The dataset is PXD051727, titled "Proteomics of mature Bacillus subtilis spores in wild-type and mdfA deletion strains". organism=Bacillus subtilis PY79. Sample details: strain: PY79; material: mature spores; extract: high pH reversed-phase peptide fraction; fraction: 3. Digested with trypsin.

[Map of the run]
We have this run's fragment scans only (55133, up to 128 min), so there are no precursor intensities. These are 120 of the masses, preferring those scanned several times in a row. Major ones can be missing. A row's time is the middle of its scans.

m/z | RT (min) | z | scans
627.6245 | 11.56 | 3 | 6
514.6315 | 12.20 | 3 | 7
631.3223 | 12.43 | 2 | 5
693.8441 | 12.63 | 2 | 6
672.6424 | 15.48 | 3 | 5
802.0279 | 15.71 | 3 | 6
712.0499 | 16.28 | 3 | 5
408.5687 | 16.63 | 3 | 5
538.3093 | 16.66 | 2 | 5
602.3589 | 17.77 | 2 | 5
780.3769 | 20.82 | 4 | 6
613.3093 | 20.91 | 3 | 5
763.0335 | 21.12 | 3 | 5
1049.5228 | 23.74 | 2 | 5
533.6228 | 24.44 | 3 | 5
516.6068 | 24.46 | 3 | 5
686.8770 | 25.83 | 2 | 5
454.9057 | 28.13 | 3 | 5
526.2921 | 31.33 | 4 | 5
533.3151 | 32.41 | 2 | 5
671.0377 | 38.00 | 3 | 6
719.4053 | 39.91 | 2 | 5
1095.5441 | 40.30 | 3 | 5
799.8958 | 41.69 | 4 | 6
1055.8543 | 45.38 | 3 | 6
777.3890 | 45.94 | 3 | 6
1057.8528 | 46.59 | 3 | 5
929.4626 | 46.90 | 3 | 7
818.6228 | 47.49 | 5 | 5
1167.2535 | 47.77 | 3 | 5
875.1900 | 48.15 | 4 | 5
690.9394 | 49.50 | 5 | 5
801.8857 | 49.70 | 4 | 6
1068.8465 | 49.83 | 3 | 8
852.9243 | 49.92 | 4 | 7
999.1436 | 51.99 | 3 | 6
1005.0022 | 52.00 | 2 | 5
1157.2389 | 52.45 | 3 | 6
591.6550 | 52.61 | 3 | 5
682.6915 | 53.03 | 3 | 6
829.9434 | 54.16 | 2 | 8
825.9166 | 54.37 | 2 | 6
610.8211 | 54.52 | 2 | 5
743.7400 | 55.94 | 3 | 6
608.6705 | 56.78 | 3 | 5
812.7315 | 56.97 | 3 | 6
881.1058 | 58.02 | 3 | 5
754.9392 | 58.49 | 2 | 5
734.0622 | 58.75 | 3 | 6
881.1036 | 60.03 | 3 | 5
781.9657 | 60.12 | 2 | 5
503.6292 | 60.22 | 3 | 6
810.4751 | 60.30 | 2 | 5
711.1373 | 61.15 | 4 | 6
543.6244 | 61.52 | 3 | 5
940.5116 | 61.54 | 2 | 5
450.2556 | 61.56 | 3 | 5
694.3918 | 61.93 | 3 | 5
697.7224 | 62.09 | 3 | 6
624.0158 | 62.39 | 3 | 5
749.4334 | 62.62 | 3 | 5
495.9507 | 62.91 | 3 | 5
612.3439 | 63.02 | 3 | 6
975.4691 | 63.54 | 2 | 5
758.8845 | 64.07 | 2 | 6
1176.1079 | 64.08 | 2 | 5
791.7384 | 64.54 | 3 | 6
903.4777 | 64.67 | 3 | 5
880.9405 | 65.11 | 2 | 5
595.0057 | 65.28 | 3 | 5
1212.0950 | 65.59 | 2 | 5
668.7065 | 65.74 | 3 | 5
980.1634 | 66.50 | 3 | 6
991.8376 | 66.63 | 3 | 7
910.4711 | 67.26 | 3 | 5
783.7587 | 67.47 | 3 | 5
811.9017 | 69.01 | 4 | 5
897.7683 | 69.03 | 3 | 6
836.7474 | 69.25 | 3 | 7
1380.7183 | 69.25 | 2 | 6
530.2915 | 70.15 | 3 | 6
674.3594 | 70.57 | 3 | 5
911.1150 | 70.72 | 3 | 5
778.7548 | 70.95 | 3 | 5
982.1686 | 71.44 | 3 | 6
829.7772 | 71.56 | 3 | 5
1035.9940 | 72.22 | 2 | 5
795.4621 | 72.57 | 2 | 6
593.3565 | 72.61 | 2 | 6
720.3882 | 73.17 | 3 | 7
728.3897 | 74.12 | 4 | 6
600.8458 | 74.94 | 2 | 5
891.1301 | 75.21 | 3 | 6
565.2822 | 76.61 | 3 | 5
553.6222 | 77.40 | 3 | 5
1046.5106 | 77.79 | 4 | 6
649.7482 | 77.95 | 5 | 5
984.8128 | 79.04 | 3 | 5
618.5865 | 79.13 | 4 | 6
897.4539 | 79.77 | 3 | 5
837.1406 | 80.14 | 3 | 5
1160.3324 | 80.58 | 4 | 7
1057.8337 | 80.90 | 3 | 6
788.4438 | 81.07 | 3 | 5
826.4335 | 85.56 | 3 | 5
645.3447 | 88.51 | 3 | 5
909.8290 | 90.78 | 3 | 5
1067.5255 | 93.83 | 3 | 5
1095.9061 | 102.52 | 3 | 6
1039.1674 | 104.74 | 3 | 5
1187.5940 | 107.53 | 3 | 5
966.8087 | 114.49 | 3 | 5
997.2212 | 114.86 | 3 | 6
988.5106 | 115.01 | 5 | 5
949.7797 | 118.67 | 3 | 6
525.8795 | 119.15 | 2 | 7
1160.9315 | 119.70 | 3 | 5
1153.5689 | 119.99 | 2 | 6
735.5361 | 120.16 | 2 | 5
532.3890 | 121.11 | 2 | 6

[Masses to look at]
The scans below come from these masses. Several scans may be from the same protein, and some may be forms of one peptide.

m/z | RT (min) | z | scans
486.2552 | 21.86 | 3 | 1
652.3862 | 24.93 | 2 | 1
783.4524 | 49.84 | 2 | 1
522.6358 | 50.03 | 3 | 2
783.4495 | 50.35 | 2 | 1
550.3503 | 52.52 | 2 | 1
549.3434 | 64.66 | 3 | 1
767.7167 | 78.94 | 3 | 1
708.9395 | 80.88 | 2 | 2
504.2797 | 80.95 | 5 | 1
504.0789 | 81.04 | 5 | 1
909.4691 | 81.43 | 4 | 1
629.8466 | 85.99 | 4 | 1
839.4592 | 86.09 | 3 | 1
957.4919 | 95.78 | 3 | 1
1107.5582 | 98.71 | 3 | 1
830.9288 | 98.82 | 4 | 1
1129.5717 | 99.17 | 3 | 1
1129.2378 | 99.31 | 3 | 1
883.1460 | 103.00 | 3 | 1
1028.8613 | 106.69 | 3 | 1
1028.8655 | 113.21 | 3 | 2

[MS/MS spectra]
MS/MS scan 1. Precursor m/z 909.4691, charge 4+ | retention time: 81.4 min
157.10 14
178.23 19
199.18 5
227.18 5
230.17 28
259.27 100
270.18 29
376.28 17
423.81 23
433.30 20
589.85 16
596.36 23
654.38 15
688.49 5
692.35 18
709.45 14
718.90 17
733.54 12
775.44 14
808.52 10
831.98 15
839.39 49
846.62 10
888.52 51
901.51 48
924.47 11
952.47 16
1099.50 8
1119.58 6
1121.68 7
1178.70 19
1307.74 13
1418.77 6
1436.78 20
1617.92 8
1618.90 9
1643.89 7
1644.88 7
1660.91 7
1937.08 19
Top candidate: (+229.16)-VTM(+31.99)DMIM(+15.99)VSLGENGEGK(+229.16)QGDEVVIYGK(+229.16)
Match confidence: 30%
Other candidates: (+229.16)-VTMDM(+31.99)IM(+15.99)VSLGENGEGK(+229.16)QGDEVVIYGK(+229.16) (10%)
The site of the modification is ambiguous.
From: Alanine racemase 2 (alr2, P94494), if the peptide is right
Fragment annotation for the first candidate: y1 +K(+229.16) = 376.28, y2 +G = 433.30, y3 +Y = 596.36, y4 +I = 709.45, y5 +V = 808.52, y14 = 1937.08, b5 = 839.39, b6 +I = 952.47, b7 +M(+15.99) = 1099.50, intact tag = 230.17

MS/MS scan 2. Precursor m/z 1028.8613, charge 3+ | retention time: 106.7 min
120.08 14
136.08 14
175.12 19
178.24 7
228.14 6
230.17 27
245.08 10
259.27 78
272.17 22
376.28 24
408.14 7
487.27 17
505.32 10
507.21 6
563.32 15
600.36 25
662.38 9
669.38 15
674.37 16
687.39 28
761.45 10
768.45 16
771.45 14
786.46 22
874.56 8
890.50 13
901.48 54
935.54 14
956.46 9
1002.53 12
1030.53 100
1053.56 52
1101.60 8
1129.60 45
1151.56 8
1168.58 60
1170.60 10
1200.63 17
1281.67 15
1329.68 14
Top candidate: (+229.16)-GAEISVDEVAEM(+15.99)LNTINYEVVSTLSR
Match confidence: 99%
From: Alanine racemase 2 (alr2, P94494)
Fragment annotation: y1 +R = 175.12, y5 = 563.32, y6 +V = 662.38, y7 +V = 761.45, y8 +E = 890.50, y9 +Y = 1053.56, b3 +(+229.16)-GAE = 487.27, b4 +I = 600.36, b5 +S = 687.39, b6 +V = 786.46, b7 +D = 901.48, b8 +E = 1030.53, b9 +V = 1129.60, b10 +A = 1200.63, b11 +E = 1329.68, b5-H2O = 669.38, b6-H2O = 768.45, a8 = 1002.53, a9 = 1101.60, internal LN = 228.14, internal DE = 245.08, immonium Y = 136.08, intact tag = 230.17

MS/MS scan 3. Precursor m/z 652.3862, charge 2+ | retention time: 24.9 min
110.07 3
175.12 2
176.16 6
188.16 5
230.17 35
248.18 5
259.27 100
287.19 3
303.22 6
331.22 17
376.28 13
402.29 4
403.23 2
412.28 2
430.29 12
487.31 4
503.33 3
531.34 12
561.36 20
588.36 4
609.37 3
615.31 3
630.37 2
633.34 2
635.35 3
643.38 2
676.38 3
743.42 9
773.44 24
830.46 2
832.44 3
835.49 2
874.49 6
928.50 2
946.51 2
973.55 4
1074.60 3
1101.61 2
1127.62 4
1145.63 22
Top candidate: (+229.16)-TVTPDGQK(+229.16)
Match confidence: 99%
From: Uncharacterized RNA pseudouridine synthase YjbO (yjbO, O31613)
Fragment annotation: y1 +K(+229.16) = 376.28, y3 +GQ = 561.36, y4 +D = 676.38, y5 +P = 773.44, y6 +T = 874.49, y7 +V = 973.55, b1 +(+229.16)-T = 331.22, b2 +V = 430.29, b3 +T = 531.34, b5 +PD = 743.42, b7 +GQ = 928.50, y2-NH3 = 487.31, b2-H2O = 412.28, a1 = 303.22, a2 = 402.29, precursor-H2O^2 = 643.38, intact tag = 230.17

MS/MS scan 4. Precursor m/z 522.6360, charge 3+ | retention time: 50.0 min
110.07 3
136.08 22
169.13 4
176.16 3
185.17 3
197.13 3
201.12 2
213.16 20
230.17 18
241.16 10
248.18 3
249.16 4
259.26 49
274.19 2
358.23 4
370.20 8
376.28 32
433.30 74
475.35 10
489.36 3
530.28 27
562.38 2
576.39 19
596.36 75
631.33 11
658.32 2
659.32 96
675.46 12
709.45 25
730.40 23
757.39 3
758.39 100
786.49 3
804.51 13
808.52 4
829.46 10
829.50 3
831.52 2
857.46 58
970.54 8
Top candidate: (+229.16)-QGDEVVIYGK(+229.16)
Match confidence: 99%
From: Alanine racemase 2 (alr2, P94494)
Fragment annotation: y1 +K(+229.16) = 376.28, y2 +G = 433.30, y3 +Y = 596.36, y4 +I = 709.45, y5 +V = 808.52, b1 +(+229.16)-Q = 358.23, b3 +GD = 530.28, b4 +E = 659.32, b5 +V = 758.39, b6 +V = 857.46, b7 +I = 970.54, a4 = 631.33, a5 = 730.40, a6 = 829.46, internal VI-CO = 185.17, internal VI = 213.16, immonium Y = 136.08, intact tag = 230.17

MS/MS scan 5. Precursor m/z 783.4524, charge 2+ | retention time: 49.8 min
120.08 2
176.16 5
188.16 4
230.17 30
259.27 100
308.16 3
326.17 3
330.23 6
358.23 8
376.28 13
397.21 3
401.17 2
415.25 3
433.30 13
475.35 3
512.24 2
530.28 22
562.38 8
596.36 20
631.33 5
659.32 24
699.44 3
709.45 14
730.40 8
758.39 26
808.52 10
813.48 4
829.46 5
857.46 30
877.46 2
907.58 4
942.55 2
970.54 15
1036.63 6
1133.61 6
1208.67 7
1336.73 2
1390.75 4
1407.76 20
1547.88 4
The same neutral mass as scan 4, at another charge and at about the same time. Shared peaks include that scan's b5, b6, b7, y1, y2, y3, y4 and y5.
Top candidate: (+229.16)-QGDEVVIYGK(+229.16)
Match confidence: 99%
From: Alanine racemase 2 (alr2, P94494)
Fragment annotation: y1 +K(+229.16) = 376.28, y2 +G = 433.30, y3 +Y = 596.36, y4 +I = 709.45, y5 +V = 808.52, y6 +V = 907.58, y7 +E = 1036.63, y9 +GD = 1208.67, b1 +(+229.16)-Q = 358.23, b2 +G = 415.25, b3 +D = 530.28, b4 +E = 659.32, b5 +V = 758.39, b6 +V = 857.46, b7 +I = 970.54, b8 +Y = 1133.61, a1 = 330.23, a4 = 631.33, a5 = 730.40, a6 = 829.46, a7 = 942.55, internal GDEV = 401.17, intact tag = 230.17

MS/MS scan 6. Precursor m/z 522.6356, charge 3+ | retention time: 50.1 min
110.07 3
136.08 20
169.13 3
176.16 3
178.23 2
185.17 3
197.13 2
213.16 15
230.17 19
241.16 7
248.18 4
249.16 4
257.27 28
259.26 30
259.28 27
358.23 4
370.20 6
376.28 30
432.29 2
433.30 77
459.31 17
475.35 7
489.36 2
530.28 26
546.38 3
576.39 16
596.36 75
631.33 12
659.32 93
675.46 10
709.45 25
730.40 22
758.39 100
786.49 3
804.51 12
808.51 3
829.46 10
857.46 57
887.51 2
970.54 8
The same precursor as scan 4 and at about the same time. The peaks in common include that scan's b5, b6, b7, y1, y2, y3, y4 and y5.
Top candidate: (+229.16)-QGDEVVIYGK(+229.16)
Match confidence: 99%
From: Alanine racemase 2 (alr2, P94494)
Fragment annotation: y1 +K(+229.16) = 376.28, y2 +G = 433.30, y3 +Y = 596.36, y4 +I = 709.45, y5 +V = 808.51, b1 +(+229.16)-Q = 358.23, b3 +GD = 530.28, b4 +E = 659.32, b5 +V = 758.39, b6 +V = 857.46, b7 +I = 970.54, a4 = 631.33, a5 = 730.40, a6 = 829.46, internal VI-CO = 185.17, internal VI = 213.16, immonium Y = 136.08, intact tag = 230.17

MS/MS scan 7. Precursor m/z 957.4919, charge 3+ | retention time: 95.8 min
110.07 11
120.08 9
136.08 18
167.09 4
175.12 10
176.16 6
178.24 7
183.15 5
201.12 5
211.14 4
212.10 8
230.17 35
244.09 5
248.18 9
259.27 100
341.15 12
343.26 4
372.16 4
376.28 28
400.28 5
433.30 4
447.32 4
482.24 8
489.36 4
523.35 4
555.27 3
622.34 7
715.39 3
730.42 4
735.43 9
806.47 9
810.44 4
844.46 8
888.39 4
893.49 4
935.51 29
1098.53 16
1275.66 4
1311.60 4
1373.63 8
Top candidate: (+229.16)-GATYIAEPNEVIATLPIGYADGYSR
Match confidence: 90%
From: Alanine racemase 2 (alr2, P94494)
Fragment annotation: y1 +R = 175.12, y4 +GYS = 482.24, y8 = 888.39, y10 +PI = 1098.53, b4 = 622.34, b5 +I = 735.43, b6 +A = 806.47, b7 +E = 935.51, b10 +PNE = 1275.66, internal ADG = 244.09, internal EPN = 341.15, immonium Y = 136.08, intact tag = 230.17

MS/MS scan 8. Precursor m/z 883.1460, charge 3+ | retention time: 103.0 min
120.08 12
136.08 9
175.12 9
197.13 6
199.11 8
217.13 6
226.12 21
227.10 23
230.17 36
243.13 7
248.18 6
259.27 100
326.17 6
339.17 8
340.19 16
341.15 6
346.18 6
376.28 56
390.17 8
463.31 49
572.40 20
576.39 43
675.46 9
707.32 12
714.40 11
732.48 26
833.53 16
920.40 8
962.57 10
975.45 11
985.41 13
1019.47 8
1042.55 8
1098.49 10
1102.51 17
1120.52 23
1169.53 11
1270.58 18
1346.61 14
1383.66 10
Top candidate: unidentified

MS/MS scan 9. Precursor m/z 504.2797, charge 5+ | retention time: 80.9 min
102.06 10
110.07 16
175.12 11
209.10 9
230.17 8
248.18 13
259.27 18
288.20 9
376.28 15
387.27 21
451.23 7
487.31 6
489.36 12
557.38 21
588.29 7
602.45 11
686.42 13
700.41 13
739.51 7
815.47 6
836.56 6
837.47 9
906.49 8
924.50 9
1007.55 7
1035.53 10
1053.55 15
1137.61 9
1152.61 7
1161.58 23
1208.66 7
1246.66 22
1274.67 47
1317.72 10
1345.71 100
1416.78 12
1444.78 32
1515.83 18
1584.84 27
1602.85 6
Top candidate: (+229.16)-HALEHGASELAVASVEEGIVLR with an M+1 precursor
Match confidence: 99%
From: Alanine racemase 2 (alr2, P94494)
Fragment annotation: y1 +R = 175.12, y2 +L = 288.20, y3 +V = 387.27, y5 +GI = 557.38, y6 +E = 686.42, y7 +E = 815.47, b9 = 1161.58, b10 +L = 1274.67, b11 +A = 1345.71, b12 +V = 1444.78, b13 +A = 1515.83, b14 +S = 1602.85, b14-H2O = 1584.84, a11 = 1317.72, a12 = 1416.78, internal ALEH = 451.23, immonium E = 102.06, immonium H = 110.07, intact tag = 230.17

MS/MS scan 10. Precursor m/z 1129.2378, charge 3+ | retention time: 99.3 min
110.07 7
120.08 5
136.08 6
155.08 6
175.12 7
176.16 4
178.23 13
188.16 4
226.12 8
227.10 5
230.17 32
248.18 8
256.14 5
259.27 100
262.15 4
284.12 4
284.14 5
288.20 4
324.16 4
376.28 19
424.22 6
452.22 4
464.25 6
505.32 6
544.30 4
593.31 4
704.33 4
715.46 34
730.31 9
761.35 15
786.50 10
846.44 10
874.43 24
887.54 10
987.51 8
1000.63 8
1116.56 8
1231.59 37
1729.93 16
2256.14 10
Top candidate: (+229.16)-ANEC(+57.02)GILEDPWAAPPEGAYDLTAPLEK(+229.16)
Match confidence: 99%
From: Argininosuccinate synthase (argG, O34347)
Fragment annotation: y1 +K(+229.16) = 376.28, y2 +E = 505.32, y4 +PL = 715.46, y5 +A = 786.50, y6 +T = 887.54, y7 +L = 1000.63, y14 = 1729.93, b3 +(+229.16)-ANE = 544.30, b4 +C(+57.02) = 704.33, b5 +G = 761.35, b6 +I = 874.43, b7 +L = 987.51, b8 +E = 1116.56, b9 +D = 1231.59, a6 = 846.44, internal PE = 227.10, internal PW-CO = 256.14, internal PEG = 284.12, internal PW = 284.14, internal PPE = 324.16, internal PPEGA = 452.22, immonium Y = 136.08, intact tag = 230.17

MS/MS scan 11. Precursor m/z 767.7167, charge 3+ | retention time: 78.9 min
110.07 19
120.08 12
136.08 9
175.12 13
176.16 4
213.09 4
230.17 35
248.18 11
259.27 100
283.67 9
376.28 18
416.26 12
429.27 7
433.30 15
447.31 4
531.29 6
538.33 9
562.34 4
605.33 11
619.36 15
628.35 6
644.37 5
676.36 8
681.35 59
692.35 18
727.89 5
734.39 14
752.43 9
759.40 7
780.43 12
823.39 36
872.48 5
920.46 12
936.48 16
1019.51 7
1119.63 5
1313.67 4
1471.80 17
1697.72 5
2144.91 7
Top candidate: (+229.16)-VTM(+15.99)DMIM(+15.99)VSLGENGEGK(+229.16)
Match confidence: 75%
Other candidates: (+229.16)-VTMDM(+15.99)IM(+15.99)VSLGENGEGK(+229.16) (10%)
The site of the modification is ambiguous.
From: Alanine racemase 2 (alr2, P94494)
Fragment annotation for the first candidate: y1 +K(+229.16) = 376.28, y2 +G = 433.30, y3 +E = 562.34, y4 +G = 619.36, b4 = 692.35, b5 +M = 823.39, b6 +I = 936.48, b4-CH4SO = 628.35, b5-CH4SO = 759.40, b6-CH4SO = 872.48, b7-CH4SO = 1019.51, intact tag = 230.17

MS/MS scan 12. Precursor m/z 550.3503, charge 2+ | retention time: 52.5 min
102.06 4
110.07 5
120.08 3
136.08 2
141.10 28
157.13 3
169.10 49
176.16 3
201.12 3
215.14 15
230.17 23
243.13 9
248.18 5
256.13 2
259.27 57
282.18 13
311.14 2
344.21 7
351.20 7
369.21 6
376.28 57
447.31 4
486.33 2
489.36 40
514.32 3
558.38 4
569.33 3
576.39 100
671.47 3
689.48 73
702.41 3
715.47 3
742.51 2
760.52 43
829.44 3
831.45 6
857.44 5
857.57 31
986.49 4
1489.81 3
Top candidate: LEPALSLK(+229.16)
Match confidence: 99%
From: Alanine racemase 2 (alr2, P94494)
Fragment annotation: y1 +K(+229.16) = 376.28, y2 +L = 489.36, y3 +S = 576.39, y4 +L = 689.48, y5 +A = 760.52, y6 +P = 857.57, b2 +LE = 243.13, y3-H2O = 558.38, y4-H2O = 671.47, y5-H2O = 742.51, a2 = 215.14, internal PA-CO = 141.10, internal PA = 169.10, internal LS = 201.12, internal PAL = 282.18, internal PALS = 369.21, immonium E = 102.06, intact tag = 230.17

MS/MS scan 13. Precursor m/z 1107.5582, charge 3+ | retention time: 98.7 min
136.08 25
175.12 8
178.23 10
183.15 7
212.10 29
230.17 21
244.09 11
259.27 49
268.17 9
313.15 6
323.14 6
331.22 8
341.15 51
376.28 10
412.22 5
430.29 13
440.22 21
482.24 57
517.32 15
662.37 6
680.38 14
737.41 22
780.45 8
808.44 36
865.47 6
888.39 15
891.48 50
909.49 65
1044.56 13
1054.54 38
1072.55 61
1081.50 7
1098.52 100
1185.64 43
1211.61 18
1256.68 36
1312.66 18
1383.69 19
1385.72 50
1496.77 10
Against scan 7, this peptide measures about 450.20 Da heavier. Shared peaks include scan 7's y1, y4, y8 and y10. Moved by the same mass: that scan's b4 to 1072.55 (b8 here), b5 to 1185.64 (b9 here), b6 to 1256.68 (b10 here), b7 to 1385.72 (b11 here).
Top candidate: (+229.16)-TVSYGATYIAEPNEVIATLPIGYADGYSR
Match confidence: 90%
From: Alanine racemase 2 (alr2, P94494)
Fragment annotation: y1 +R = 175.12, y4 +GYS = 482.24, y8 = 888.39, y10 +PI = 1098.52, y11 +L = 1211.61, y12 +T = 1312.66, y13 +A = 1383.69, y14 +I = 1496.77, b1 +(+229.16)-T = 331.22, b2 +V = 430.29, b3 +S = 517.32, b4 +Y = 680.38, b5 +G = 737.41, b6 +A = 808.44, b7 +T = 909.49, b8 +Y = 1072.55, b9 +I = 1185.64, b10 +A = 1256.68, b11 +E = 1385.72, y10-NH3 = 1081.50, b4-H2O = 662.37, b7-H2O = 891.48, b8-H2O = 1054.54, a6 = 780.45, a8 = 1044.56, internal PN = 212.10, internal NE = 244.09, internal PIG = 268.17, internal EPN-H2O = 323.14, internal EPN = 341.15, internal PNEV = 440.22, immonium Y = 136.08, intact tag = 230.17

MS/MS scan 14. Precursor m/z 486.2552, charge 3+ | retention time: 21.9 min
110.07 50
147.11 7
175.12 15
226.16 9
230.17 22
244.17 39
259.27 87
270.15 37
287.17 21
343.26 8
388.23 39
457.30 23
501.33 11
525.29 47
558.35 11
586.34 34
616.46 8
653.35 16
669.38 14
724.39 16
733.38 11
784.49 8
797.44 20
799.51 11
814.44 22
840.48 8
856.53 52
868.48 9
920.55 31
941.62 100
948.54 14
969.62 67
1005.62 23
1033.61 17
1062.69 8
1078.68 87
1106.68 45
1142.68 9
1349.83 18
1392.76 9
Top candidate: (+229.16)-LNEM(+15.99)AGAHGVGR
Match confidence: 99%
From: Argininosuccinate synthase (argG, O34347)
Fragment annotation: y1 +R = 175.12, y4 +GVG = 388.23, y5 +H = 525.29, y7 +GA = 653.35, y8 +A = 724.39, b1 +(+229.16)-L = 343.26, b2 +N = 457.30, b3 +E = 586.34, b4 +M(+15.99) = 733.38, b4-CH4SO = 669.38, b6-CH4SO = 797.44, b7-CH4SO = 868.48, a3 = 558.35, immonium H = 110.07, intact tag = 230.17

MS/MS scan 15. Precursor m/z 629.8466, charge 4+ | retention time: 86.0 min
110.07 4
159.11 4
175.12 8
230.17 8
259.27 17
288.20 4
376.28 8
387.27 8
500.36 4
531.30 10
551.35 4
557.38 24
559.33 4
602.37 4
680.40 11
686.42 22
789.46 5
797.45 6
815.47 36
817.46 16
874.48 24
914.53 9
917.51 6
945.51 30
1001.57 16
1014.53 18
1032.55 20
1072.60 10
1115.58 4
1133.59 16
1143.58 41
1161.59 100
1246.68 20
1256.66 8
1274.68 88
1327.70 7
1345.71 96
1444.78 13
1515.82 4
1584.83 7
Top candidate: (+229.16)-HALEHGASELAVASVEEGIVLR
Match confidence: 99%
From: Alanine racemase 2 (alr2, P94494)
Fragment annotation: y1 +R = 175.12, y2 +L = 288.20, y3 +V = 387.27, y4 +I = 500.36, y5 +G = 557.38, y6 +E = 686.42, y7 +E = 815.47, y8 +V = 914.53, y9 +S = 1001.57, y10 +A = 1072.60, b3 +(+229.16)-HAL = 551.35, b4 +E = 680.40, b5 +H = 817.46, b6 +G = 874.48, b7 +A = 945.51, b8 +S = 1032.55, b9 +E = 1161.59, b10 +L = 1274.68, b11 +A = 1345.71, b12 +V = 1444.78, b13 +A = 1515.82, y7-H2O = 797.45, b8-H2O = 1014.53, b9-H2O = 1143.58, b10-H2O = 1256.66, b11-H2O = 1327.70, b14-H2O = 1584.83, a5 = 789.46, a7 = 917.51, a9 = 1133.59, a10 = 1246.68, immonium H = 110.07, intact tag = 230.17

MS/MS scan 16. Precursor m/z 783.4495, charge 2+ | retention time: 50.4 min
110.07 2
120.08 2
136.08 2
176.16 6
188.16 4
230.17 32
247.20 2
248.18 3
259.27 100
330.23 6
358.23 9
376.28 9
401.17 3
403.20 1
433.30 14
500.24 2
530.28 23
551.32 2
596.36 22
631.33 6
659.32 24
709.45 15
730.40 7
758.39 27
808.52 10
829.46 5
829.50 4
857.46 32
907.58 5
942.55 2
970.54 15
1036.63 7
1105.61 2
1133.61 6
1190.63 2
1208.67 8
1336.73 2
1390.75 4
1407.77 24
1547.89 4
Same neutral mass as scan 6, at another charge and at about the same time. Recurring here: scan 6's b5, b6, b7, y1, y2, y3, y4 and y5.
Top candidate: (+229.16)-QGDEVVIYGK(+229.16)
Match confidence: 99%
From: Alanine racemase 2 (alr2, P94494)
Fragment annotation: y1 +K(+229.16) = 376.28, y2 +G = 433.30, y3 +Y = 596.36, y4 +I = 709.45, y5 +V = 808.52, y6 +V = 907.58, y7 +E = 1036.63, y9 +GD = 1208.67, b1 +(+229.16)-Q = 358.23, b3 +GD = 530.28, b4 +E = 659.32, b5 +V = 758.39, b6 +V = 857.46, b7 +I = 970.54, b8 +Y = 1133.61, b9 +G = 1190.63, a1 = 330.23, a4 = 631.33, a5 = 730.40, a6 = 829.46, a7 = 942.55, a8 = 1105.61, internal GDEV = 401.17, immonium Y = 136.08, intact tag = 230.17

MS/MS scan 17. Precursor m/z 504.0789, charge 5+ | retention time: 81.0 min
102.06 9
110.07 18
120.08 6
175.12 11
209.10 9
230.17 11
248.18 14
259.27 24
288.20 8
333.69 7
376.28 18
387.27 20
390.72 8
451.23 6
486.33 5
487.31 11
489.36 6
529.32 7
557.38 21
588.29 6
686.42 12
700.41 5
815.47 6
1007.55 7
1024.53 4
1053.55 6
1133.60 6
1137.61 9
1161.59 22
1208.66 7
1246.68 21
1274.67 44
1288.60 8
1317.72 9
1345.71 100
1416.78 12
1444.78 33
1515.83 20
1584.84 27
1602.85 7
Same neutral mass as scan 15, at another charge, but 5 min earlier. The peaks in common include that scan's b12, b13, y1, y2, y3, y5, y6 and y7.
Top candidate: (+229.16)-HALEHGASELAVASVEEGIVLR
Match confidence: 99%
From: Alanine racemase 2 (alr2, P94494)
Fragment annotation: y1 +R = 175.12, y2 +L = 288.20, y3 +V = 387.27, y5 +GI = 557.38, y6 +E = 686.42, y7 +E = 815.47, b9 = 1161.59, b10 +L = 1274.67, b11 +A = 1345.71, b12 +V = 1444.78, b13 +A = 1515.83, b14 +S = 1602.85, b14-H2O = 1584.84, a10 = 1246.68, a11 = 1317.72, a12 = 1416.78, internal ALEH = 451.23, immonium E = 102.06, immonium H = 110.07, intact tag = 230.17

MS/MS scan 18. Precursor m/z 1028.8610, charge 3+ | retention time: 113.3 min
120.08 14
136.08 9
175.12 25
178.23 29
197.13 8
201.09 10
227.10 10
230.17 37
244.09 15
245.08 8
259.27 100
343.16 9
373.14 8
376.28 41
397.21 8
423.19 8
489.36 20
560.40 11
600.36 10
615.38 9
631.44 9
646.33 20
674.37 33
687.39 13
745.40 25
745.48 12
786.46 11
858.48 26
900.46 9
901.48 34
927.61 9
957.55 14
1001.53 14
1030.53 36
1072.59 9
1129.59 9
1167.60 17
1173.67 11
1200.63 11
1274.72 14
Same precursor as scan 2, but 7 min later. Shared peaks include scan 2's b4, b5, b6, b7, b8, b9, b10 and y1.
Top candidate: (+229.16)-GAEISVDEVAEM(+15.99)LNTINYEVVSTLSR
Match confidence: 90%
From: Alanine racemase 2 (alr2, P94494)
Fragment annotation: y1 +R = 175.12, y10 = 1167.60, b4 = 600.36, b5 +S = 687.39, b6 +V = 786.46, b7 +D = 901.48, b8 +E = 1030.53, b9 +V = 1129.59, b10 +A = 1200.63, immonium Y = 136.08, intact tag = 230.17

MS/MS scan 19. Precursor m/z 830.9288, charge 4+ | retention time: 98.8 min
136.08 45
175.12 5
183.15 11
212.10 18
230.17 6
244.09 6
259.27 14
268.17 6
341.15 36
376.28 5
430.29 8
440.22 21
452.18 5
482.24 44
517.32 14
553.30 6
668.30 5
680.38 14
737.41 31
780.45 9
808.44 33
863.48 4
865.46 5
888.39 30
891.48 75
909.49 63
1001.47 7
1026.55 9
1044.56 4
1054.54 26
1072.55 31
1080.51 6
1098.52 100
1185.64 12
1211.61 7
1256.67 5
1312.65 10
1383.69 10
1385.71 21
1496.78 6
The same neutral mass as scan 13, in a different charge state and at about the same time. The peaks in common include scan 13's y1, y4, y8, y10, y11, y12, y13 and y14.
Top candidate: (+229.16)-TVSYGATYIAEPNEVIATLPIGYADGYSR
Match confidence: 99%
From: Alanine racemase 2 (alr2, P94494)
Fragment annotation: y1 +R = 175.12, y4 +GYS = 482.24, y6 +AD = 668.30, y8 +GY = 888.39, y9 +I = 1001.47, y10 +P = 1098.52, y11 +L = 1211.61, y12 +T = 1312.65, y13 +A = 1383.69, y14 +I = 1496.78, b2 +(+229.16)-TV = 430.29, b3 +S = 517.32, b4 +Y = 680.38, b5 +G = 737.41, b6 +A = 808.44, b7 +T = 909.49, b8 +Y = 1072.55, b9 +I = 1185.64, b10 +A = 1256.67, b11 +E = 1385.71, y10-H2O = 1080.51, b7-H2O = 891.48, b8-H2O = 1054.54, a6 = 780.45, a8 = 1044.56, internal PN = 212.10, internal NE = 244.09, internal PIG = 268.17, internal EPN = 341.15, internal PNEV = 440.22, internal PNEVI = 553.30, immonium Y = 136.08, intact tag = 230.17

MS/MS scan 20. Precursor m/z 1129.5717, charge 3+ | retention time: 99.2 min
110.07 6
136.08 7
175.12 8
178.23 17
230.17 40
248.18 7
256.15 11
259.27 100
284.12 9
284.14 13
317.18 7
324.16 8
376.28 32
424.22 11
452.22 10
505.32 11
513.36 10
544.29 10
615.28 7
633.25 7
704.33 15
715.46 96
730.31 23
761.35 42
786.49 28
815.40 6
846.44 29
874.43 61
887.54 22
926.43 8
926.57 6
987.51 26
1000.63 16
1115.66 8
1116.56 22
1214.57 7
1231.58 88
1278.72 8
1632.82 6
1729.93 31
Top candidate: (+229.16)-ANEC(+57.02)GILEDPWAAPPEGAYDLTAPLEK(+229.16) with an M+1 precursor
Match confidence: 99%
From: Argininosuccinate synthase (argG, O34347)
Fragment annotation: y1 +K(+229.16) = 376.28, y2 +E = 505.32, y4 +PL = 715.46, y5 +A = 786.49, y6 +T = 887.54, y7 +L = 1000.63, y8 +D = 1115.66, y9 +Y = 1278.72, y14 = 1729.93, b3 +(+229.16)-ANE = 544.29, b4 +C(+57.02) = 704.33, b5 +G = 761.35, b6 +I = 874.43, b7 +L = 987.51, b8 +E = 1116.56, b9 +D = 1231.58, b9-NH3 = 1214.57, a6 = 846.44, internal PW-CO = 256.15, internal PEG = 284.12, internal PW = 284.14, internal PPE = 324.16, internal PPEGA = 452.22, internal PPEGAY = 615.28, internal PEGAYD = 633.25, immonium Y = 136.08, intact tag = 230.17

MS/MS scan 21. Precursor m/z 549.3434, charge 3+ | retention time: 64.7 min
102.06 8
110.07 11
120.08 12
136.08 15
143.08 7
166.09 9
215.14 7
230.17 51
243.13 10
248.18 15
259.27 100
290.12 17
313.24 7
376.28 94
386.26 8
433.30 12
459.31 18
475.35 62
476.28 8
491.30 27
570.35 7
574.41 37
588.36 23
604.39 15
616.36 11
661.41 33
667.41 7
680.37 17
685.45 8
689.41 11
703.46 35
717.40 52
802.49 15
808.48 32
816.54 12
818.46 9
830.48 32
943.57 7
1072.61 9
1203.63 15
Top candidate: TK(+229.16)EELLEVVK(+229.16)
Match confidence: 99%
From: Alanine racemase 2 (alr2, P94494)
Fragment annotation: y1 +K(+229.16) = 376.28, y2 +V = 475.35, y3 +V = 574.41, y4 +E = 703.46, y5 +L = 816.54, b2 +TK(+229.16) = 459.31, b3 +E = 588.36, b4 +E = 717.40, b5 +L = 830.48, b6 +L = 943.57, b7 +E = 1072.61, y4-H2O = 685.45, a4 = 689.41, a5 = 802.49, internal EL-CO = 215.14, internal EL = 243.13, immonium E = 102.06, intact tag = 230.17

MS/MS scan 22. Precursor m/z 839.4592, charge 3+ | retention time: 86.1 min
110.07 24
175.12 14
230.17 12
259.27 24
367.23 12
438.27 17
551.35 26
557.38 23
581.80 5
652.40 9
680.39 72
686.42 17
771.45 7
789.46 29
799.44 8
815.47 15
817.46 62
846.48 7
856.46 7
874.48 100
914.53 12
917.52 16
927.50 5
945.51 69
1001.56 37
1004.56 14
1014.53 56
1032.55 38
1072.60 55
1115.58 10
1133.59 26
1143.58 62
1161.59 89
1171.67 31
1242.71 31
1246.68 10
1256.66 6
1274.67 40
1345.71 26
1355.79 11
The same neutral mass as scan 15, in a different charge state and at about the same time. Shared peaks include scan 15's b11, y1, y5, y6, y7, y8, y9 and y10.
Top candidate: (+229.16)-HALEHGASELAVASVEEGIVLR
Match confidence: 99%
From: Alanine racemase 2 (alr2, P94494)
Fragment annotation: y1 +R = 175.12, y5 = 557.38, y6 +E = 686.42, y7 +E = 815.47, y8 +V = 914.53, y9 +S = 1001.56, y10 +A = 1072.60, y11 +V = 1171.67, y12 +A = 1242.71, y13 +L = 1355.79, b1 +(+229.16)-H = 367.23, b2 +A = 438.27, b3 +L = 551.35, b4 +E = 680.39, b5 +H = 817.46, b6 +G = 874.48, b7 +A = 945.51, b8 +S = 1032.55, b9 +E = 1161.59, b10 +L = 1274.67, b11 +A = 1345.71, b5-H2O = 799.44, b6-H2O = 856.46, b7-H2O = 927.50, b8-H2O = 1014.53, b9-H2O = 1143.58, b10-H2O = 1256.66, a4 = 652.40, a5 = 789.46, a6 = 846.48, a7 = 917.52, a9 = 1133.59, a10 = 1246.68, immonium H = 110.07, intact tag = 230.17

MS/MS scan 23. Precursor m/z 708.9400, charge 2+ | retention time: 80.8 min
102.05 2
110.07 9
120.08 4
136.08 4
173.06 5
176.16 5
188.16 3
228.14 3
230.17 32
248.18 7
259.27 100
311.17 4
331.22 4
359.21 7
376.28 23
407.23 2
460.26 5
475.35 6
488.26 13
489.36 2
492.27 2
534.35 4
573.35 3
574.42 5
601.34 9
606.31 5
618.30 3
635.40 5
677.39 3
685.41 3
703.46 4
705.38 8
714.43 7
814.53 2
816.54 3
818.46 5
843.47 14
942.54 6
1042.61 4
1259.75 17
Compared with scan 21, this peptide measures about 229.14 Da lighter. Recurring here: that scan's y1, y2, y3, y4 and y5. Shifted by that mass: that scan's b3 to 359.21 (b1 here), b4 to 488.26 (b2 here), b5 to 601.34 (b3 here), b6 to 714.43 (b4 here), b7 to 843.47 (b5 here).
Top candidate: (+229.16)-EELLEVVK(+229.16)
Match confidence: 99%
From: Alanine racemase 2 (alr2, P94494)
Fragment annotation: y1 +K(+229.16) = 376.28, y2 +V = 475.35, y3 +V = 574.42, y4 +E = 703.46, y5 +L = 816.54, b1 +(+229.16)-E = 359.21, b2 +E = 488.26, b3 +L = 601.34, b4 +L = 714.43, b5 +E = 843.47, b6 +V = 942.54, a1 = 331.22, a2 = 460.26, a3 = 573.35, immonium E = 102.05, intact tag = 230.17

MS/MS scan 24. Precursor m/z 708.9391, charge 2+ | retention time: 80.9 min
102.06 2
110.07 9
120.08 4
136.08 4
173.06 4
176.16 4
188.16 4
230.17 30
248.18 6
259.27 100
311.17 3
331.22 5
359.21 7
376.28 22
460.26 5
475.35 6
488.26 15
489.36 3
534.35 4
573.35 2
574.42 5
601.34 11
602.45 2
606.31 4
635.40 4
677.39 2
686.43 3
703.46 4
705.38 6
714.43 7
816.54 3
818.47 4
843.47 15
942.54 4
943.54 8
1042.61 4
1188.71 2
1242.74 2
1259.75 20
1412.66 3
Same precursor as scan 23 and at about the same time. Recurring here: that scan's b4, b5, b6, y1, y2, y3, y4 and y5.
Top candidate: (+229.16)-EELLEVVK(+229.16)
Match confidence: 99%
From: Alanine racemase 2 (alr2, P94494)
Fragment annotation: y1 +K(+229.16) = 376.28, y2 +V = 475.35, y3 +V = 574.42, y4 +E = 703.46, y5 +L = 816.54, b1 +(+229.16)-E = 359.21, b2 +E = 488.26, b3 +L = 601.34, b4 +L = 714.43, b5 +E = 843.47, b6 +V = 942.54, y4-NH3 = 686.43, a1 = 331.22, a2 = 460.26, a3 = 573.35, immonium E = 102.06, intact tag = 230.17

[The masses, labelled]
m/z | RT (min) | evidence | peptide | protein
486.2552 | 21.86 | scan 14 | (+229.16)-LNEM(+15.99)AGAHGVGR | argG
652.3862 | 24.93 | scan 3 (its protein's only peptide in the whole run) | (+229.16)-TVTPDGQK(+229.16) | yjbO (rests on one peptide)
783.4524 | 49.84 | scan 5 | (+229.16)-QGDEVVIYGK(+229.16) | alr2
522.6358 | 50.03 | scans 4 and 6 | (+229.16)-QGDEVVIYGK(+229.16) | alr2
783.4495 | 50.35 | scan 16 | (+229.16)-QGDEVVIYGK(+229.16) | alr2
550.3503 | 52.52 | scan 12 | LEPALSLK(+229.16) | alr2
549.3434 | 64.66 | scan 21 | TK(+229.16)EELLEVVK(+229.16) | alr2
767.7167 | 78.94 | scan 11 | (+229.16)-VTM(+15.99)DMIM(+15.99)VSLGENGEGK(+229.16) (site uncertain) | alr2
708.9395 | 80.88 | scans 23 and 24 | (+229.16)-EELLEVVK(+229.16) | alr2
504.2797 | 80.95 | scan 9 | (+229.16)-HALEHGASELAVASVEEGIVLR with an M+1 precursor | alr2
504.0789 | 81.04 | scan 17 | (+229.16)-HALEHGASELAVASVEEGIVLR | alr2
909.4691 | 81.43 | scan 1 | (+229.16)-VTM(+31.99)DMIM(+15.99)VSLGENGEGK(+229.16)QGDEVVIYGK(+229.16) (only a guess) | alr2, if the peptide is right
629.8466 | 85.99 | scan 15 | (+229.16)-HALEHGASELAVASVEEGIVLR | alr2
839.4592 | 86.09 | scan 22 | (+229.16)-HALEHGASELAVASVEEGIVLR | alr2
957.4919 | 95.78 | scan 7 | (+229.16)-GATYIAEPNEVIATLPIGYADGYSR | alr2
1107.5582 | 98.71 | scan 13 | (+229.16)-TVSYGATYIAEPNEVIATLPIGYADGYSR | alr2
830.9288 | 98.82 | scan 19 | (+229.16)-TVSYGATYIAEPNEVIATLPIGYADGYSR | alr2
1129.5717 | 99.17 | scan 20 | (+229.16)-ANEC(+57.02)GILEDPWAAPPEGAYDLTAPLEK(+229.16) with an M+1 precursor | argG
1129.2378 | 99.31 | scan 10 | (+229.16)-ANEC(+57.02)GILEDPWAAPPEGAYDLTAPLEK(+229.16) | argG
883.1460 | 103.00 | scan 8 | no label | -
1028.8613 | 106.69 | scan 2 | (+229.16)-GAEISVDEVAEM(+15.99)LNTINYEVVSTLSR | alr2
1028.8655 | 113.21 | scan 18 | (+229.16)-GAEISVDEVAEM(+15.99)LNTINYEVVSTLSR | alr2

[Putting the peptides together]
- Scans 2, 4, 5, 6, 7, 9, 11, 12, 13, 15, 16, 17, 18, 19, 21, 22, 23 and 24: 9 peptides of Alanine racemase 2 (alr2, P94494). These scans cover residues 53-74, 144-153, 247-254, 269-297, 318-344 and 347-372 of its 394 residues. Scan 1 may belong here too.
- Scans 10, 14 and 20: 2 peptides of Argininosuccinate synthase (argG, O34347). These scans cover residues 184-210 and 244-255 of its 403 residues.